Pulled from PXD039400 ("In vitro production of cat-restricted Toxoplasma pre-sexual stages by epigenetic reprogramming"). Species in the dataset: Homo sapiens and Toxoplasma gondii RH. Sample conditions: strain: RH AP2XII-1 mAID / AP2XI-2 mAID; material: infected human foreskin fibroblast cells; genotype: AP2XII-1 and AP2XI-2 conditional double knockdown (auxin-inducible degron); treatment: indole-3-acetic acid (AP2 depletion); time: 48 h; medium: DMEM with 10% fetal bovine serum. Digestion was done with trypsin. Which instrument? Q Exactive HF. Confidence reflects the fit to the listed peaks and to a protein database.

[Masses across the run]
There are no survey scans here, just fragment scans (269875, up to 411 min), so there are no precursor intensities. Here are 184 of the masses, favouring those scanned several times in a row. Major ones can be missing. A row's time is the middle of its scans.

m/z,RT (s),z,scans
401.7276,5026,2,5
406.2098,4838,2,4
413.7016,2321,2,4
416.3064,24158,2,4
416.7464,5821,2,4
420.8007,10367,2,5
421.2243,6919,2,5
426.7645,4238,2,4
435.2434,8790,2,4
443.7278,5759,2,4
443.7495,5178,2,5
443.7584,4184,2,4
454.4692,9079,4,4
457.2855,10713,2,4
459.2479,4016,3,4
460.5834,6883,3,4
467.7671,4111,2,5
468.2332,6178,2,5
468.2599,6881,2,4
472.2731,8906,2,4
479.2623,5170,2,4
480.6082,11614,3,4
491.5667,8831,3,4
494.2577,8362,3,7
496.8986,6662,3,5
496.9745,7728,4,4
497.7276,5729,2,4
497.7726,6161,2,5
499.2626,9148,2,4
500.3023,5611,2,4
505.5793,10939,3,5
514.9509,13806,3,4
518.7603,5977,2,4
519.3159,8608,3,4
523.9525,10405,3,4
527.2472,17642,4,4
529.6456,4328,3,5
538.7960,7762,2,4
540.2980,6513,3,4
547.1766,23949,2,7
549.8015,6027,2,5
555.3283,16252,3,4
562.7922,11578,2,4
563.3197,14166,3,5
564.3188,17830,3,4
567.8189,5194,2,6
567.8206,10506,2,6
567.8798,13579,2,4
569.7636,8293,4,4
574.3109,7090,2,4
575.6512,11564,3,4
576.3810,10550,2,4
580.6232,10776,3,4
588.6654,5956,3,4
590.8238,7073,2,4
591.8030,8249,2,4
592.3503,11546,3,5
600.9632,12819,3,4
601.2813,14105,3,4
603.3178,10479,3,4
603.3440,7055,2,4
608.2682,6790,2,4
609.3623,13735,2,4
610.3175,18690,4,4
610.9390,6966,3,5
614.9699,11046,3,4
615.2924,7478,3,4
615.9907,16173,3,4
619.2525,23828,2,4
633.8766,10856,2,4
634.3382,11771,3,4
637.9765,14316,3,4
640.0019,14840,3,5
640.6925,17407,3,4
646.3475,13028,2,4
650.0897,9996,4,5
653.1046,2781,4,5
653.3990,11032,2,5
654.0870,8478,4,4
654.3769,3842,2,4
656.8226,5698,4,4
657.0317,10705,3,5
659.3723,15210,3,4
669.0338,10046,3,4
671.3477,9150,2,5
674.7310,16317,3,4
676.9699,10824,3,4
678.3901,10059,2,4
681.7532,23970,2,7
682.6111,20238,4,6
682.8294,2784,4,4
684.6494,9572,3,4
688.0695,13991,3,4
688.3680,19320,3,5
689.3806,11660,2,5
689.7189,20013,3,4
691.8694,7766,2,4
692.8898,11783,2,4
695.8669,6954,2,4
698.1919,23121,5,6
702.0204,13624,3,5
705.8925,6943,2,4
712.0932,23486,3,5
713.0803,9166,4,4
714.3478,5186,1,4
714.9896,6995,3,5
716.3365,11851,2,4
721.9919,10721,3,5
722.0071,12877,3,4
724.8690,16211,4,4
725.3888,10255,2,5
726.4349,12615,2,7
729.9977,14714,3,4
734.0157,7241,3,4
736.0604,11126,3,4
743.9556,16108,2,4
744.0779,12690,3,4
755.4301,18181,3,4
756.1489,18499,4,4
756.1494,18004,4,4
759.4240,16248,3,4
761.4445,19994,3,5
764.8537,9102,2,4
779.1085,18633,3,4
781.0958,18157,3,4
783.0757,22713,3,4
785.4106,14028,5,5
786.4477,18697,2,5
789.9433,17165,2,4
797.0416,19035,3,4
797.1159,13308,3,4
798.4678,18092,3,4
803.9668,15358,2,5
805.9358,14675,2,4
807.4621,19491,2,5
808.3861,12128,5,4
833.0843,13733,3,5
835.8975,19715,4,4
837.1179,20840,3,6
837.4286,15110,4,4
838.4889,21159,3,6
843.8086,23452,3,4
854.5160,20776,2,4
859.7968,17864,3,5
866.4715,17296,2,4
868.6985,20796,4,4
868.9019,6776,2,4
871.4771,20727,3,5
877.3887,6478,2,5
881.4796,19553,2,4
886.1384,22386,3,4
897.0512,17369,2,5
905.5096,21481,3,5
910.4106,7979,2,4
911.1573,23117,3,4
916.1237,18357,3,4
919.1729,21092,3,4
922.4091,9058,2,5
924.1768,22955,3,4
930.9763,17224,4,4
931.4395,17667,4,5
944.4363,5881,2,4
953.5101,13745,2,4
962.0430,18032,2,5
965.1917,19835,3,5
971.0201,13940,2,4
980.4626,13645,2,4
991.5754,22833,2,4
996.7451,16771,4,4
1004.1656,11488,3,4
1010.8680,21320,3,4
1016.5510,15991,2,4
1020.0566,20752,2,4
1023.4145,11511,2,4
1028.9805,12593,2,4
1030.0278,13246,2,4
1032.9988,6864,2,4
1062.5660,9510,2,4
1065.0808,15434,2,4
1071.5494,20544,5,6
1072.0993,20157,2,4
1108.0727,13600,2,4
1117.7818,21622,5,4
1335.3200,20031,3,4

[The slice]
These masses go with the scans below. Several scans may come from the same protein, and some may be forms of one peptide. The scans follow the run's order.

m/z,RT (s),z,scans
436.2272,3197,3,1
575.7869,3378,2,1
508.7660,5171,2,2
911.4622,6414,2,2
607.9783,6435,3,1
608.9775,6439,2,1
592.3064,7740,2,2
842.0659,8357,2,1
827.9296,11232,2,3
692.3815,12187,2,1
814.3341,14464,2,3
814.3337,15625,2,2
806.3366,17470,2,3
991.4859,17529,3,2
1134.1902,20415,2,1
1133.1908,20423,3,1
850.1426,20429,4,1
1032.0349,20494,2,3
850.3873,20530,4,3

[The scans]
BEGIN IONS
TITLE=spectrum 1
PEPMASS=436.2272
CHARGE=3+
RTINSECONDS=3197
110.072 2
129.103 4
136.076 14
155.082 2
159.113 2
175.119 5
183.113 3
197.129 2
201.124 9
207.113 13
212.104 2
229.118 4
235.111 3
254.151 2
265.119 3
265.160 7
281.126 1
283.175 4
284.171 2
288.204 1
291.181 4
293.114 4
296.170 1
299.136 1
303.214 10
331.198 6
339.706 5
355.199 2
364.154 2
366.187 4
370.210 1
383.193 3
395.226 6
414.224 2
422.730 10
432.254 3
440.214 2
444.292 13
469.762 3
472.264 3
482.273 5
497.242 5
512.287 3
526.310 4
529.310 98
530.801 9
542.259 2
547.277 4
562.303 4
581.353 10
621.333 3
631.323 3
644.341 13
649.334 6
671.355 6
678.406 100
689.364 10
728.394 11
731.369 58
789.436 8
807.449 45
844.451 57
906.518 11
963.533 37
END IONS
Rank 1: AYEVLSDPEKR
Reliability: secure, 99%
Fragment annotation: 136.076 = imm Y, 175.119 = y1, 183.113 = LS-18 internal, 201.124 = LS internal, 207.113 = a2, 229.118 = EV internal, 235.111 = b2, 265.119 = YE-28 internal, 265.160 = y4(2+), 293.114 = YE internal, 303.214 = y2, 355.199 = PEK internal, 364.154 = b3, 366.187 = y6(2+), 422.730 = y7(2+), 432.254 = y3, 472.264 = y8(2+), 512.287 = y4-17, 529.310 = y4, 644.341 = y5, 731.369 = y6, 844.451 = y7
Probably mixed in: VSGPGVEPHGVLR, 3+, precursor 435.24. Ions: 288.204 = y2, 444.292 = y4, 581.353 = y5, 678.406 = y6, 807.449 = y7, 906.518 = y8, 963.533 = y9

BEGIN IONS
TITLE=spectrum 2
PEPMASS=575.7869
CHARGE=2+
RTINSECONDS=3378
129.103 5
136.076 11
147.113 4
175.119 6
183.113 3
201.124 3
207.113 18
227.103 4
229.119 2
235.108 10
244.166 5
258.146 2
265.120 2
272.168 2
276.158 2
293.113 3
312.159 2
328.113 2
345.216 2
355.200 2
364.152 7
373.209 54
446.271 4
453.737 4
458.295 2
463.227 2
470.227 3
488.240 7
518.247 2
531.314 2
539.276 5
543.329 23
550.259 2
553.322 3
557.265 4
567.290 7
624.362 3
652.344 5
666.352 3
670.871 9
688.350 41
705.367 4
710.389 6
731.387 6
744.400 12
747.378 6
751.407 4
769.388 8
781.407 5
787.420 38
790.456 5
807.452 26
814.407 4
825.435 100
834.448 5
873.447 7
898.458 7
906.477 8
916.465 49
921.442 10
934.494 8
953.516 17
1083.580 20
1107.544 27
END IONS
Relative to scan 1, the neutral mass is about 156.10 Da lighter. The peaks in common include scan 1's b2 and b3. Moved by the same mass: scan 1's y2 to 147.113 (y1 here), y3 to 276.158 (y2 here), y4 to 373.209 (y3 here), y5 to 488.240 (y4 here), y7 to 688.350 (y6 here).
Rank 1: AYEVLSDPEK
Reliability: secure, 99%
Fragment annotation: 129.103 = y1-18, 136.076 = imm Y, 147.113 = y1, 207.113 = a2, 235.108 = b2, 258.146 = y2-18, 276.158 = y2, 355.200 = y3-18, 364.152 = b3, 373.209 = y3, 463.227 = b4, 470.227 = y4-18, 488.240 = y4, 557.265 = y5-18, 688.350 = y6, 787.420 = y7, 898.458 = y8-18, 916.465 = y8

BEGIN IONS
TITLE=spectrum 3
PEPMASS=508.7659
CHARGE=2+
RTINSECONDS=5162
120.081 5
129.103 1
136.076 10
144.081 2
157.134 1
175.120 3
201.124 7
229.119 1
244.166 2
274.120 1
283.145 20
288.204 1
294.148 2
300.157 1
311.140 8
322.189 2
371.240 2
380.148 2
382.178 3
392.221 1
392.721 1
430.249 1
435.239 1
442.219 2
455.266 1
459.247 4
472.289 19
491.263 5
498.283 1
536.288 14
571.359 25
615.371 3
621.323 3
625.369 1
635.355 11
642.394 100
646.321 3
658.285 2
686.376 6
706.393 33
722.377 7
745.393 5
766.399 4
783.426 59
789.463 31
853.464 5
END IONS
Rank 1: YFAVTLM(+15.99)R
Reliability: secure, 99%
Fragment annotation: 120.081 = imm F, 136.076 = imm Y, 175.120 = y1, 283.145 = a2, 311.140 = b2, 371.240 = y3-64, 382.178 = b3, 435.239 = y3, 472.289 = y4-64, 536.288 = y4, 571.359 = y5-64, 635.355 = y5, 642.394 = y6-64, 706.393 = y6, 789.463 = y7-64, 853.464 = y7

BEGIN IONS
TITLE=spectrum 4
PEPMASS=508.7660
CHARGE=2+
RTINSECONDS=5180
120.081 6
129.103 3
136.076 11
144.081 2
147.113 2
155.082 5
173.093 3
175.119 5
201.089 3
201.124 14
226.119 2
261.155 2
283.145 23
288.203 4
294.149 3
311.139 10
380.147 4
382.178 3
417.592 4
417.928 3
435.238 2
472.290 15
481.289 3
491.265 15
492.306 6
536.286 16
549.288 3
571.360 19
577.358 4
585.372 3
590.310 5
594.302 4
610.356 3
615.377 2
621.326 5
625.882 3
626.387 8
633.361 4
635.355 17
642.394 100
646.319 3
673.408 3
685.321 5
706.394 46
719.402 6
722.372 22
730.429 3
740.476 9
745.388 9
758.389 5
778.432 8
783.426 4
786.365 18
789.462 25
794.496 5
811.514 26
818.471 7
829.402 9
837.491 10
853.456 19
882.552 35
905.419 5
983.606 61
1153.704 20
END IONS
The same precursor as scan 3 and at about the same time. Recurring here: scan 3's b2, b3, y1, y3, y4, y5, y6 and y7.
Rank 1: YFAVTLM(+15.99)R
Reliability: secure, 99%
Fragment annotation: 120.081 = imm F, 136.076 = imm Y, 175.119 = y1, 283.145 = a2, 311.139 = b2, 382.178 = b3, 435.238 = y3, 472.290 = y4-64, 536.286 = y4, 571.360 = y5-64, 635.355 = y5, 642.394 = y6-64, 706.394 = y6, 789.462 = y7-64, 853.456 = y7

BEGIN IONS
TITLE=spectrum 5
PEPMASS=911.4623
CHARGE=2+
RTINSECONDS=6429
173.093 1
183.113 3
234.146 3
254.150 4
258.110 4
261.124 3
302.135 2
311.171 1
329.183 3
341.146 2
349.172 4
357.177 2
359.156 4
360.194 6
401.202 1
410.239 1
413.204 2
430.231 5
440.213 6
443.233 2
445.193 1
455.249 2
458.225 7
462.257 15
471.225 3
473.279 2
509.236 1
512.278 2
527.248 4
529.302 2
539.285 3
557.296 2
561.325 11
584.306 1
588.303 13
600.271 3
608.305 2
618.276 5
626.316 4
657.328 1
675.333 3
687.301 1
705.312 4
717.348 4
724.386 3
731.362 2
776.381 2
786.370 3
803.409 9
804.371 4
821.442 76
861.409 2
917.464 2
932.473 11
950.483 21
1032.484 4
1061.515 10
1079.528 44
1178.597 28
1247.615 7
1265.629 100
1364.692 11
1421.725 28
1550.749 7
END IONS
Rank 1: VTAEGVSVEEPYVLDSK
Reliability: secure, 99%
Fragment annotation: 173.093 = TA internal, 183.113 = b2-18, 234.146 = y2, 254.150 = b3-18, 258.110 = AEG internal, 261.124 = PY internal, 302.135 = TAE internal, 349.172 = y3, 357.177 = AEGV internal, 359.156 = TAEG internal, 360.194 = PYV internal, 401.202 = b4, 430.231 = a5, 440.213 = b5-18, 445.193 = SVEE internal, 458.225 = b5, 462.257 = y4, 473.279 = PYVL internal, 529.302 = a6, 539.285 = b6-18, 557.296 = b6, 561.325 = y5, 588.303 = PYVLD internal, 626.316 = b7-18, 675.333 = PYVLDS internal, 724.386 = y6, 821.442 = y7, 932.473 = y8-18, 950.483 = y8, 1061.515 = y9-18, 1079.528 = y9, 1178.597 = y10, 1247.615 = y11-18, 1265.629 = y11, 1364.692 = y12, 1421.725 = y13, 1550.749 = y14

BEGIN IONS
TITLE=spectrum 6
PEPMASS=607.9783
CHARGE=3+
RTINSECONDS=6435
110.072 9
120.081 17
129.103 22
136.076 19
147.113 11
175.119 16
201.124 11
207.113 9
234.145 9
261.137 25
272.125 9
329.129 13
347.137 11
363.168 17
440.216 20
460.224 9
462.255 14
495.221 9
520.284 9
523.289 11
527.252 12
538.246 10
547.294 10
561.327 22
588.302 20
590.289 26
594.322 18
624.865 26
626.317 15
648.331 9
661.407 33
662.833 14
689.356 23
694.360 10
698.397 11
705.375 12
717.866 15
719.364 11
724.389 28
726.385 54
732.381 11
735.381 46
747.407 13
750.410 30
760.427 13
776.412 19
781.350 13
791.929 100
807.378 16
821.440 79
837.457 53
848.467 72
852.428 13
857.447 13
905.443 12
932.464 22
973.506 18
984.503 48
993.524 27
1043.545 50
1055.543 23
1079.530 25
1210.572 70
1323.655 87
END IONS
Same neutral mass as scan 5, in a different charge state and at about the same time. Recurring here: scan 5's y2, y4, y5, y6, y7 and y9.
Rank 1: VTAEGVSVEEPYVLDSK
Reliability: secure, 99%
Fragment annotation: 129.103 = y1-18, 136.076 = imm Y, 147.113 = y1, 201.124 = b2, 234.145 = y2, 440.216 = b5-18, 462.255 = y4, 561.327 = y5, 626.317 = b7-18, 724.389 = y6, 821.440 = y7, 932.464 = y8-18, 1079.530 = y9

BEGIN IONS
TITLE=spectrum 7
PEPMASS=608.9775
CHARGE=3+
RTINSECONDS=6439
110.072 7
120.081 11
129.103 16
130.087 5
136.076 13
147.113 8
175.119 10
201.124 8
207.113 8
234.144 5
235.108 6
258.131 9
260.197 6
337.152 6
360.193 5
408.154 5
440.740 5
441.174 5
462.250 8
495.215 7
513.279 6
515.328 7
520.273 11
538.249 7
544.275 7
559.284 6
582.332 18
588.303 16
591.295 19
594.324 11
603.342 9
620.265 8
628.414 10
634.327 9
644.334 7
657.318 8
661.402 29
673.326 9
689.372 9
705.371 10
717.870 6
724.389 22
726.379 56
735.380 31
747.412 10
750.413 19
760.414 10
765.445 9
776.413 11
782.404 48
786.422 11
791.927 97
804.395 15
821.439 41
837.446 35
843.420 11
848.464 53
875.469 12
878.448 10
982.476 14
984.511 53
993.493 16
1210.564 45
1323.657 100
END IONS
Rank 1: VTAEGVSVEEPYVLDSK picked at isotope +3
Reliability: probable, 85%
Fragment annotation: 129.103 = y1-18, 130.087 = y1-17, 136.076 = imm Y, 147.113 = y1, 201.124 = b2, 234.144 = y2, 462.250 = y4, 644.334 = b7, 724.389 = y6, 821.439 = y7

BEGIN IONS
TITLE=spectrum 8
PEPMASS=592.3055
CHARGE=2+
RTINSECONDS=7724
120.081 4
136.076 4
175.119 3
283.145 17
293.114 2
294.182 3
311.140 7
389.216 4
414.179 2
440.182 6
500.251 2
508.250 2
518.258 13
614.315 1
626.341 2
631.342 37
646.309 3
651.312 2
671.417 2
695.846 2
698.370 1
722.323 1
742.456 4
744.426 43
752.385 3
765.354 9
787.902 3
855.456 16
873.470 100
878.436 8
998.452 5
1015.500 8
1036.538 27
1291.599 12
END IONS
Rank 1: FYEILEVDR
Reliability: secure, 99%
Fragment annotation: 120.081 = imm F, 136.076 = imm Y, 175.119 = y1, 283.145 = a2, 293.114 = YE internal, 311.140 = b2, 389.216 = y3, 440.182 = b3, 500.251 = y4-18, 518.258 = y4, 614.315 = y5-17, 631.342 = y5, 744.426 = y6, 855.456 = y7-18, 873.470 = y7, 1036.538 = y8
Probably mixed in: TPALVFEHINNQDFK, 3+, precursor 591.64. Ions: 294.182 = y2, 651.312 = y5, 765.354 = y6, 878.436 = y7, 1015.500 = y8

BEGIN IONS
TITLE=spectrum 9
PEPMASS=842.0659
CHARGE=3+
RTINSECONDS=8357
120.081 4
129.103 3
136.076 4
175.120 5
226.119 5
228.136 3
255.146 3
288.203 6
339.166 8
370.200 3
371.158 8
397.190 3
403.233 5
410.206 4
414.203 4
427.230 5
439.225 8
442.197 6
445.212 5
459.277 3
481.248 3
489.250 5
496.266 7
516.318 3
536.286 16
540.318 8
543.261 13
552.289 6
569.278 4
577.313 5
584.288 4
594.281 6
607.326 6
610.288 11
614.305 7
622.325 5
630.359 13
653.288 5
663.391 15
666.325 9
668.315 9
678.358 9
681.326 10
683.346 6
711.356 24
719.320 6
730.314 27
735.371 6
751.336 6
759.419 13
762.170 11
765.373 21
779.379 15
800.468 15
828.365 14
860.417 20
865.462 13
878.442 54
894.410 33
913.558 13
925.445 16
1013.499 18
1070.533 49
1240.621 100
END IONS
Rank 1: unidentified

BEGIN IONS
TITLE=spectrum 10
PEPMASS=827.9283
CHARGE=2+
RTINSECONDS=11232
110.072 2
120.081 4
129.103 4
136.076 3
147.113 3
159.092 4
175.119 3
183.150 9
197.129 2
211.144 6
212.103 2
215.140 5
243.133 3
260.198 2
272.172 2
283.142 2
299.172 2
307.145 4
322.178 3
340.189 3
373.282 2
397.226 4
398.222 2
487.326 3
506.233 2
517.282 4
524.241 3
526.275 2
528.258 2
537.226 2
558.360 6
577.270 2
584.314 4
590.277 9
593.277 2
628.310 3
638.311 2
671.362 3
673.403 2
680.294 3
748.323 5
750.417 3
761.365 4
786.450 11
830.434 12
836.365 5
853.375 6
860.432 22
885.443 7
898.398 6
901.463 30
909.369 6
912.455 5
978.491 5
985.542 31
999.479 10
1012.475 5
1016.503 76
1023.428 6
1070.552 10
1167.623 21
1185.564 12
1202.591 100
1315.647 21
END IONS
Rank 1: no peptide assigned

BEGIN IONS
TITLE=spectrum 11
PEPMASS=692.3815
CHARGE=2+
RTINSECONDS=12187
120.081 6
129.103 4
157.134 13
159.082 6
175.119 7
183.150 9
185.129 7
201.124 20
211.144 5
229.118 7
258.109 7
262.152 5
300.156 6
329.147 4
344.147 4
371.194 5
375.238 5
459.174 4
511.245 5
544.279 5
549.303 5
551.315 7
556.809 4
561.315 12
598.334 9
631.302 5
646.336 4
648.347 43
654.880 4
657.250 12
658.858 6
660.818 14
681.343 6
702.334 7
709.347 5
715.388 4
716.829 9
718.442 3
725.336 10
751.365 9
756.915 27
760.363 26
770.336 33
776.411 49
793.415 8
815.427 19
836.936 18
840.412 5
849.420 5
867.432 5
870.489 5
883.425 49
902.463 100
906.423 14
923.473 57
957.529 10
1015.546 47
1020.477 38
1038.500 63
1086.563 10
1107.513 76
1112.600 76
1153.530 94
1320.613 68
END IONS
Rank 1: TGLPLSTYFSAVK
Reliability: probable, 90%
Fragment annotation: 120.081 = imm F, 129.103 = y1-18, 551.315 = y5, 556.809 = y10(2+), 815.427 = y7, 902.463 = y8, 1015.546 = y9, 1112.600 = y10
Probably mixed in: DLDDFQSWLSR, 2+, precursor 691.33. Ions: 175.119 = y1, 229.118 = b2, 262.152 = y2, 344.147 = b3, 375.238 = y3, 459.174 = b4, 561.315 = y4, 648.347 = y5, 776.411 = y6, 923.473 = y7, 1038.500 = y8, 1153.530 = y9

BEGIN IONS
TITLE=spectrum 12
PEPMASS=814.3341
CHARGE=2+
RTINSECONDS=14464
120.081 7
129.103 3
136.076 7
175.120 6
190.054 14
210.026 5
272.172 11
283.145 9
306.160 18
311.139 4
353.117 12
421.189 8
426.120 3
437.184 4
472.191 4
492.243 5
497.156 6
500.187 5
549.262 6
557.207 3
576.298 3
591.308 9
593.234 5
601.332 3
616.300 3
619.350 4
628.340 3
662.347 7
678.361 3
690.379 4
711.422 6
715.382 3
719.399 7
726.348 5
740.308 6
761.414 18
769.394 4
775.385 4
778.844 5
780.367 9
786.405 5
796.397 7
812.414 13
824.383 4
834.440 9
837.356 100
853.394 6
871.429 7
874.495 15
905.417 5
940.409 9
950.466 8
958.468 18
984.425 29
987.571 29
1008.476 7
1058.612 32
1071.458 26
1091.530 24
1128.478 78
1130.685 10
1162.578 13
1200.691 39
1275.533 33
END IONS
Rank 1: (+42.01)-M(+15.99)YFGSFPFGDDMR
Reliability: secure, 99%
Fragment annotation: 120.081 = imm F, 136.076 = imm Y, 175.120 = y1, 190.054 = b1, 283.145 = YF-28 internal, 306.160 = y2, 311.139 = YF internal, 353.117 = b2, 421.189 = y3, 472.191 = a3, 500.187 = b3, 557.207 = b4, 593.234 = y5, 740.308 = y6, 837.356 = y7, 984.425 = y8, 1071.458 = y9, 1128.478 = y10

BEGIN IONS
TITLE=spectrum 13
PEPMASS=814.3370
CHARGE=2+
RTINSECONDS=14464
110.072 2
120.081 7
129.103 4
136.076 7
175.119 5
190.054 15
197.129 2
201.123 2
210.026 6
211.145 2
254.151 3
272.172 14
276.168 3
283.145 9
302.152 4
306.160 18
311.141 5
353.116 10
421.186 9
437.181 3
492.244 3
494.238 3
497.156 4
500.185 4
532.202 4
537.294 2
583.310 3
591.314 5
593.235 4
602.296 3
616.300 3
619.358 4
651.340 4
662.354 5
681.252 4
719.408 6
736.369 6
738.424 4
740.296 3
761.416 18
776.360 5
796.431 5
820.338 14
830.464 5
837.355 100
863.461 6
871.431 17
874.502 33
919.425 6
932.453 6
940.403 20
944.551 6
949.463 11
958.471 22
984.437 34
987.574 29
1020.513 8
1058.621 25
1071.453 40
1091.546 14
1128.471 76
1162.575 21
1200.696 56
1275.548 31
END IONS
The same precursor as scan 12 and at about the same time. Shared peaks include that scan's y1, y2, y3, y5, y6, y7, y9 and y10.
Rank 1: (+42.01)-M(+15.99)YFGSFPFGDDMR
Reliability: secure, 99%
Fragment annotation: 120.081 = imm F, 136.076 = imm Y, 175.119 = y1, 190.054 = b1, 283.145 = YF-28 internal, 302.152 = PFG internal, 306.160 = y2, 311.141 = YF internal, 353.116 = b2, 421.186 = y3, 500.185 = b3, 532.202 = PFGDD internal, 593.235 = y5, 740.296 = y6, 820.338 = y7-17, 837.355 = y7, 1071.453 = y9, 1128.471 = y10, 1275.548 = y11

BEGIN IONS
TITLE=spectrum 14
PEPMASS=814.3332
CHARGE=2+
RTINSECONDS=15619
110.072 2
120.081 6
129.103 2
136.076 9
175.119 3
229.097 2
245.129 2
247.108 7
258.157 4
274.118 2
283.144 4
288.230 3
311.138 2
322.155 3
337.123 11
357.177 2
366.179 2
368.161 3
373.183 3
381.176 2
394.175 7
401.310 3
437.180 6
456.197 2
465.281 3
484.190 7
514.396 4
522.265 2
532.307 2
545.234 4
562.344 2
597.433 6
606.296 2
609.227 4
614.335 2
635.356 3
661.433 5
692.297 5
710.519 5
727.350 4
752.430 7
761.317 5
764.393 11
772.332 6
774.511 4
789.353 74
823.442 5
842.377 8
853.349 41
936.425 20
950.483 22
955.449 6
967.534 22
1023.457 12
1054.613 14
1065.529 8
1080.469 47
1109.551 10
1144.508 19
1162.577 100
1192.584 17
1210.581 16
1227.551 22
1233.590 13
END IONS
Rank 1: (+42.01)-MYFGSFPFGDDM(+15.99)R
Reliability: probable, 90%
Fragment annotation: 120.081 = imm F, 136.076 = imm Y, 175.119 = y1, 258.157 = y2-64, 322.155 = y2, 337.123 = b2, 373.183 = y3-64, 437.180 = y3, 456.197 = a3, 484.190 = b3, 545.234 = y5-64, 609.227 = y5, 692.297 = y6-64, 789.353 = y7-64, 853.349 = y7, 936.425 = y8-64, 1023.457 = y9-64, 1080.469 = y10-64, 1227.551 = y11-64

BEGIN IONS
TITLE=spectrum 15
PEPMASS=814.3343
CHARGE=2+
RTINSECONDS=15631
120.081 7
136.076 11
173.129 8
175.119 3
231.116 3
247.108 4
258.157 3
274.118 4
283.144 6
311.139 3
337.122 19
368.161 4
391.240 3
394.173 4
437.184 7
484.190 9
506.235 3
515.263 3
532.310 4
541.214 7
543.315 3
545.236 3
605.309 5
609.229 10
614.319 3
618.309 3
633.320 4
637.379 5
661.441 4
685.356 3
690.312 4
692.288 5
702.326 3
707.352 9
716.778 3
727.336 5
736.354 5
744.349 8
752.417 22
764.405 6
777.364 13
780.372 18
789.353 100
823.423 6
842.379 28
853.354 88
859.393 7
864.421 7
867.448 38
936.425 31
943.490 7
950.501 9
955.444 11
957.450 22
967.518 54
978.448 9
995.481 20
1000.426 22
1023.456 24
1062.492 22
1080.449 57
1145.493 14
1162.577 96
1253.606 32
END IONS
The same precursor as scan 14 and at about the same time. The peaks in common include that scan's b2, b3, y1, y3, y5 and y7.
Rank 1: (+42.01)-MYFGSFPFGDDM(+15.99)R
Reliability: secure, 99%
Fragment annotation: 120.081 = imm F, 136.076 = imm Y, 175.119 = y1, 258.157 = y2-64, 337.122 = b2, 437.184 = y3, 484.190 = b3, 541.214 = b4, 545.236 = y5-64, 609.229 = y5, 789.353 = y7-64, 853.354 = y7, 936.425 = y8-64, 1000.426 = y8, 1023.456 = y9-64

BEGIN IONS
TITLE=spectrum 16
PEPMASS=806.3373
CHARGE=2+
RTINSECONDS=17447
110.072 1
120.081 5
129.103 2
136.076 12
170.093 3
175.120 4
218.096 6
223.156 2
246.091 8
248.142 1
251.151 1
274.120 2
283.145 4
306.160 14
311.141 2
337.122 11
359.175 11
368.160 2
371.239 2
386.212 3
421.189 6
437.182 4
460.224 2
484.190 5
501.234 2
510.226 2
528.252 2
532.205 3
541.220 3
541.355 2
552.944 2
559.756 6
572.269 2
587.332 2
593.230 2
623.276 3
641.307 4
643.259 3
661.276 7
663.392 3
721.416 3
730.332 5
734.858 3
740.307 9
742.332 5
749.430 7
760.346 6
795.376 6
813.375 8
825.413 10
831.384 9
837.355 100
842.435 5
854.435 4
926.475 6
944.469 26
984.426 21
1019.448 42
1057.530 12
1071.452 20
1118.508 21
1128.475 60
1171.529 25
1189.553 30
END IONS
Against scan 14, the neutral mass is about 15.99 Da lighter. The peaks in common include that scan's b2, b3 and y1. Shifted by that mass: scan 14's y2 to 306.160, y3 to 421.189, y5 to 593.230, y7 to 837.355.
Rank 1: (+42.01)-MYFGSFPFGDDMR
Reliability: secure, 99%
Fragment annotation: 120.081 = imm F, 136.076 = imm Y, 175.120 = y1, 283.145 = YF-28 internal, 306.160 = y2, 311.141 = YF internal, 337.122 = b2, 368.160 = YFG internal, 421.189 = y3, 484.190 = b3, 532.205 = PFGDD internal, 541.220 = b4, 593.230 = y5, 740.307 = y6, 837.355 = y7, 984.426 = y8, 1019.448 = b8, 1071.452 = y9, 1128.475 = y10

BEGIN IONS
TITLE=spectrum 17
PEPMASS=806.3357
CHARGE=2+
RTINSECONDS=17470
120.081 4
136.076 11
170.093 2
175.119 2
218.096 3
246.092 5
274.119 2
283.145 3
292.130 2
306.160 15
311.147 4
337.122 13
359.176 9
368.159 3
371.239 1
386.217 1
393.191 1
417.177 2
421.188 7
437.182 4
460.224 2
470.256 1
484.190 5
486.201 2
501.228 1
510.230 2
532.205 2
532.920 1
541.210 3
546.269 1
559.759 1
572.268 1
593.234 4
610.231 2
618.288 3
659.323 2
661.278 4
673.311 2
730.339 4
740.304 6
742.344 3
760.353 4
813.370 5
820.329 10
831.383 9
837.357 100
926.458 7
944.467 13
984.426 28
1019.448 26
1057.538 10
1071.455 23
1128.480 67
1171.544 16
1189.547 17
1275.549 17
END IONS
The same precursor as scan 16 and at about the same time. Shared peaks include that scan's y2, y3, y5, y6, y7, y8, y9 and y10.
Rank 1: (+42.01)-MYFGSFPFGDDMR
Reliability: secure, 99%
Fragment annotation: 120.081 = imm F, 136.076 = imm Y, 175.119 = y1, 274.119 = FGS-18 internal, 292.130 = FGS internal, 306.160 = y2, 337.122 = b2, 368.159 = YFG internal, 417.177 = PFGD internal, 421.188 = y3, 484.190 = b3, 532.205 = PFGDD internal, 541.210 = b4, 593.234 = y5, 610.231 = b5-18, 740.304 = y6, 820.329 = y7-17, 837.357 = y7, 984.426 = y8, 1071.455 = y9, 1128.480 = y10, 1275.549 = y11

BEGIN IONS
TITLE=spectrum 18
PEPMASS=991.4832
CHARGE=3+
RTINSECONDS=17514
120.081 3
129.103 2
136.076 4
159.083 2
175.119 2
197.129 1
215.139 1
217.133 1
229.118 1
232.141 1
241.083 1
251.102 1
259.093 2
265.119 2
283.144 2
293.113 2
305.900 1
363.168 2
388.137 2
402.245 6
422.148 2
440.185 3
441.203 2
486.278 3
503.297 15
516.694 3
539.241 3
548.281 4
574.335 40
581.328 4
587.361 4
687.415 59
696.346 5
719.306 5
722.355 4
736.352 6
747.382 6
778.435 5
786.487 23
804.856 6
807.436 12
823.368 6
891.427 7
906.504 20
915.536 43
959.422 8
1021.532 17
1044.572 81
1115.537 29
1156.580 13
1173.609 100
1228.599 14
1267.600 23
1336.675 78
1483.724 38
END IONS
Rank 1: KPFTLGYVDM(+15.99)YGTFYEEEVIATGLGR
Reliability: secure, 99%
Fragment annotation: 120.081 = imm F, 136.076 = imm Y, 175.119 = y1, 197.129 = TL-18 internal, 215.139 = TL internal, 229.118 = EV internal, 232.141 = y2, 241.083 = EE-18 internal, 259.093 = EE internal, 265.119 = YE-28 internal, 293.113 = YE internal, 388.137 = EEE internal, 402.245 = y4, 440.185 = FYE internal, 503.297 = y5, 574.335 = y6, 587.361 = b5, 687.415 = y7, 736.352 = b13-18(2+), 786.487 = y8, 807.436 = b7, 891.427 = b15-18(2+), 906.504 = b8, 915.536 = y9, 1021.532 = b9, 1044.572 = y10, 1156.580 = y11-17, 1173.609 = y11, 1336.675 = y12, 1483.724 = y13

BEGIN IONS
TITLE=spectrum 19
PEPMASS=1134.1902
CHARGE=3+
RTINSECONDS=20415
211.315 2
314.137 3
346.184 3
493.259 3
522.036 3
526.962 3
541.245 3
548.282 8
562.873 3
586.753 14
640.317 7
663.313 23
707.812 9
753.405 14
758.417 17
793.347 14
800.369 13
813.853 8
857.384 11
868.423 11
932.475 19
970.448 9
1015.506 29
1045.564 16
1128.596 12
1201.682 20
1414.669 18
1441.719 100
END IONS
Rank 1: RIYDDHGEEGLENGGAGADPTDIFDLFFGGGR picked at isotope +3
Reliability: probable, 85%
Fragment annotation: 314.137 = DPT internal, 346.184 = y4, 493.259 = y5, 548.282 = b4, 586.753 = b10(2+), 640.317 = y6, 663.313 = b5, 707.812 = b12(2+), 753.405 = y7, 793.347 = b14(2+), 800.369 = b6, 857.384 = b7, 868.423 = y8, 1015.506 = y9, 1128.596 = y10, 1441.719 = y13

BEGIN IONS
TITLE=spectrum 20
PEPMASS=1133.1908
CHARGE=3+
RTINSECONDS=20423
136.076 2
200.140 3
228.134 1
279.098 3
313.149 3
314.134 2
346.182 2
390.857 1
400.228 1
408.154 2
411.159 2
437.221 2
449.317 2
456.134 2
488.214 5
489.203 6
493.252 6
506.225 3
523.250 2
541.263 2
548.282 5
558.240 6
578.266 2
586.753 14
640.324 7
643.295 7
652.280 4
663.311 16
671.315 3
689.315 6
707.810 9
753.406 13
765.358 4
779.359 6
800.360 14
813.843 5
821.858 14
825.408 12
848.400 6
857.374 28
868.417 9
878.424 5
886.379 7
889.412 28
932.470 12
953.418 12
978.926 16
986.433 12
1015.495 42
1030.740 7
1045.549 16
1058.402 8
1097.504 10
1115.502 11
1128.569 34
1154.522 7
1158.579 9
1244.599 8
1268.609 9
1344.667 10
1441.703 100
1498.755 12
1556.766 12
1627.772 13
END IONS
Rank 1: RIYDDHGEEGLENGGAGADPTDIFDLFFGGGR
Reliability: secure, 99%
Fragment annotation: 136.076 = imm Y, 279.098 = YD internal, 314.134 = DPT internal, 346.182 = y4, 493.252 = y5, 548.282 = b4, 558.240 = b9(2+), 586.753 = b10(2+), 640.324 = y6, 643.295 = b11(2+), 663.311 = b5, 689.315 = PTDIFD internal, 707.810 = b12(2+), 753.406 = y7, 800.360 = b6, 821.858 = b15(2+), 857.374 = b7, 868.417 = y8, 878.424 = y17(2+), 978.926 = b19(2+), 986.433 = b8, 1015.495 = y9, 1128.569 = y10, 1344.667 = y12, 1441.703 = y13, 1556.766 = y14, 1627.772 = y15

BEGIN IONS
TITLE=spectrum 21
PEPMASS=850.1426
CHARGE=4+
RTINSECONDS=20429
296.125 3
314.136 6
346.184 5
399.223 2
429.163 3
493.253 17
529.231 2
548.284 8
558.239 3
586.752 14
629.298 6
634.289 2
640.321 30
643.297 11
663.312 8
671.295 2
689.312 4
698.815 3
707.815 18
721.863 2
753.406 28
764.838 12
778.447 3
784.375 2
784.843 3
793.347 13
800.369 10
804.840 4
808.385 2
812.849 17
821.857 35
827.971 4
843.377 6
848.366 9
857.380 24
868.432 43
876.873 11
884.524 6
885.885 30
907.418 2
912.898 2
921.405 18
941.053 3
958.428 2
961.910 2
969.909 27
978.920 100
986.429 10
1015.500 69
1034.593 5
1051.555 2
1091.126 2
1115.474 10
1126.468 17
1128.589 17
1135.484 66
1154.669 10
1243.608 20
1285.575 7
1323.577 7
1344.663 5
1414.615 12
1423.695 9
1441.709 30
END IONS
Same neutral mass as scan 20, at another charge and at about the same time. Recurring here: that scan's y5, y6, y7, y8, y9, y10, y12 and y13.
Rank 1: RIYDDHGEEGLENGGAGADPTDIFDLFFGGGR
Reliability: secure, 99%
Fragment annotation: 296.125 = DPT-18 internal, 314.136 = DPT internal, 346.184 = y4, 429.163 = DPTD internal, 493.253 = y5, 529.231 = b14(3+), 548.284 = b4, 558.239 = b9(2+), 586.752 = b10(2+), 634.289 = b11-18(2+), 640.321 = y6, 643.297 = b11(2+), 663.312 = b5, 689.312 = PTDIFD internal, 698.815 = b12-18(2+), 707.815 = b12(2+), 753.406 = y7, 764.838 = b13(2+), 784.843 = b14-17(2+), 793.347 = b14(2+), 800.369 = b6, 812.849 = b15-18(2+), 821.857 = b15(2+), 848.366 = b16-18(2+), 857.380 = b7, 868.432 = y8, 876.873 = b17-18(2+), 885.885 = b17(2+), 912.898 = b18-17(2+), 921.405 = b18(2+), 969.909 = b19-18(2+), 978.920 = b19(2+), 986.429 = b8, 1015.500 = y9, 1115.474 = b9, 1126.468 = b22-18(2+), 1128.589 = y10, 1135.484 = b22(2+), 1243.608 = y11, 1285.575 = b11, 1344.663 = y12, 1414.615 = b12, 1423.695 = y13-18, 1441.709 = y13

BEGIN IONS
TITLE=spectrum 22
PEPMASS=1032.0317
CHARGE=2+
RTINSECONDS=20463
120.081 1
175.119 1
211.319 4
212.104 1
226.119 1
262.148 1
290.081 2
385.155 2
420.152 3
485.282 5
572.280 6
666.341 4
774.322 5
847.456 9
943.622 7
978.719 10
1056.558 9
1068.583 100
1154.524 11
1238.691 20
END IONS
Rank 1: QLC(+57.02)EFFGIPMEILPNVR
Reliability: probable, 90%
Fragment annotation: 120.081 = imm F, 175.119 = y1, 212.104 = PN internal, 290.081 = C(+57.02)E internal, 385.155 = b3-17, 485.282 = y4, 1068.583 = y9, 1238.691 = y11

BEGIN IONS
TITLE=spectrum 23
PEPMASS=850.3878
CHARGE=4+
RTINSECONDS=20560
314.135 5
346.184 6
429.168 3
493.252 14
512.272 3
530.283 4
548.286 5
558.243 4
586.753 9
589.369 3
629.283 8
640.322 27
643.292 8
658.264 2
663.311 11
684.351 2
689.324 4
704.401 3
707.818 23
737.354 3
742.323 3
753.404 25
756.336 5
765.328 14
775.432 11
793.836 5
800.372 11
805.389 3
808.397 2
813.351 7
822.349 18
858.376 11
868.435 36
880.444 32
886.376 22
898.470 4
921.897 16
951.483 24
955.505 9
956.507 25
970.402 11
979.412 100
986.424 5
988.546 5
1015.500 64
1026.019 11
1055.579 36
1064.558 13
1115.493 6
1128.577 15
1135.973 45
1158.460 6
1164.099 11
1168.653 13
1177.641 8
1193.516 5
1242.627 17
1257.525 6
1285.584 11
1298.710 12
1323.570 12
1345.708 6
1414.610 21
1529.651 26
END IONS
Compared with scan 20, this peptide measures about 0.97 Da heavier. Recurring here: scan 20's b12(2+), y4, y5, y6, y7, y8, y9 and y10. Shifted by that mass, divided by the ion's charge: that scan's b15(2+) to 822.349, b19(2+) to 979.412.
Rank 1: RIYDDHGEEGLEN(+0.98)GGAGADPTDIFDLFFGGGR
Reliability: secure, 99%
Fragment annotation: 314.135 = DPT internal, 346.184 = y4, 493.252 = y5, 548.286 = b4, 558.243 = b9(2+), 586.753 = b10(2+), 640.322 = y6, 643.292 = b11(2+), 663.311 = b5, 707.818 = b12(2+), 742.323 = y29(4+), 753.404 = y7, 756.336 = b13-18(2+), 765.328 = b13(2+), 793.836 = b14(2+), 800.372 = b6, 805.389 = y15-18(2+), 813.351 = b15-18(2+), 822.349 = b15(2+), 868.435 = y8, 886.376 = b17(2+), 921.897 = b18(2+), 970.402 = b19-18(2+), 979.412 = b19(2+), 986.424 = b8, 1015.500 = y9, 1115.493 = b9, 1128.577 = y10, 1135.973 = b22(2+), 1257.525 = b24-17(2+), 1285.584 = b11, 1323.570 = b25(2+), 1414.610 = b12, 1529.651 = b13

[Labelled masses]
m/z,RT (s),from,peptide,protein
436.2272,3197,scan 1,AYEVLSDPEKR,DnaJ domain-containing protein (A0A125YKU7)
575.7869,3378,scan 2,AYEVLSDPEK,DnaJ domain-containing protein (A0A125YKU7)
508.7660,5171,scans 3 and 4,YFAVTLM(+15.99)R,Proteasome subunit beta (A0A7J6K7P3)
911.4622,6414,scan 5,VTAEGVSVEEPYVLDSK,Proteasome subunit beta (A0A7J6K7P3)
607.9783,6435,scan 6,VTAEGVSVEEPYVLDSK,Proteasome subunit beta (A0A7J6K7P3)
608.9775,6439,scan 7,VTAEGVSVEEPYVLDSK picked at isotope +3,Proteasome subunit beta (A0A7J6K7P3)
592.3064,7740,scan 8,FYEILEVDR,DnaJ domain-containing protein (A0A125YKU7)
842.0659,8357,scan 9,unlabelled,-
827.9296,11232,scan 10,unlabelled,-
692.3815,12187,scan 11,TGLPLSTYFSAVK,GK (or a close relative)
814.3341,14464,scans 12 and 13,(+42.01)-M(+15.99)YFGSFPFGDDMR,DnaJ domain-containing protein (A0A125YKU7)
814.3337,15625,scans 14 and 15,(+42.01)-MYFGSFPFGDDM(+15.99)R,DnaJ domain-containing protein (A0A125YKU7)
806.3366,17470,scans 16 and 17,(+42.01)-MYFGSFPFGDDMR,DnaJ domain-containing protein (A0A125YKU7)
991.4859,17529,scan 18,KPFTLGYVDM(+15.99)YGTFYEEEVIATGLGR,Proteasome subunit beta (A0A7J6K7P3)
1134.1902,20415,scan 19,RIYDDHGEEGLENGGAGADPTDIFDLFFGGGR picked at isotope +3,DnaJ domain-containing protein (A0A125YKU7)
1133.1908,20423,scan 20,RIYDDHGEEGLENGGAGADPTDIFDLFFGGGR,DnaJ domain-containing protein (A0A125YKU7)
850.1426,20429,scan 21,RIYDDHGEEGLENGGAGADPTDIFDLFFGGGR,DnaJ domain-containing protein (A0A125YKU7)
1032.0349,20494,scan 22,QLC(+57.02)EFFGIPMEILPNVR,GK
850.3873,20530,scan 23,RIYDDHGEEGLEN(+0.98)GGAGADPTDIFDLFFGGGR,DnaJ domain-containing protein (A0A125YKU7)

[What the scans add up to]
- Scans 1, 2, 8, 12, 13, 14, 15, 16, 17, 19, 20, 21 and 23: 5 peptides of DnaJ domain-containing protein (BN1205_095340, A0A125YKU7, Toxoplasma gondii). These scans cover residues 1-13, 30-38 and 73-115 of its 426 residues.
- Scans 3, 4, 5, 6, 7 and 18: 3 peptides of Proteasome subunit beta (TGRH88_032710, A0A7J6K7P3, Toxoplasma gondii). These scans cover residues 158-191 and 230-246 of its 266 residues.
- Scans 11 and 22: 2 peptides of Glycerol kinase (GK, P32189, Homo sapiens). These scans cover residues 141-153 and 218-234 of its 559 residues. 1 of the peptides could also come from a close relative.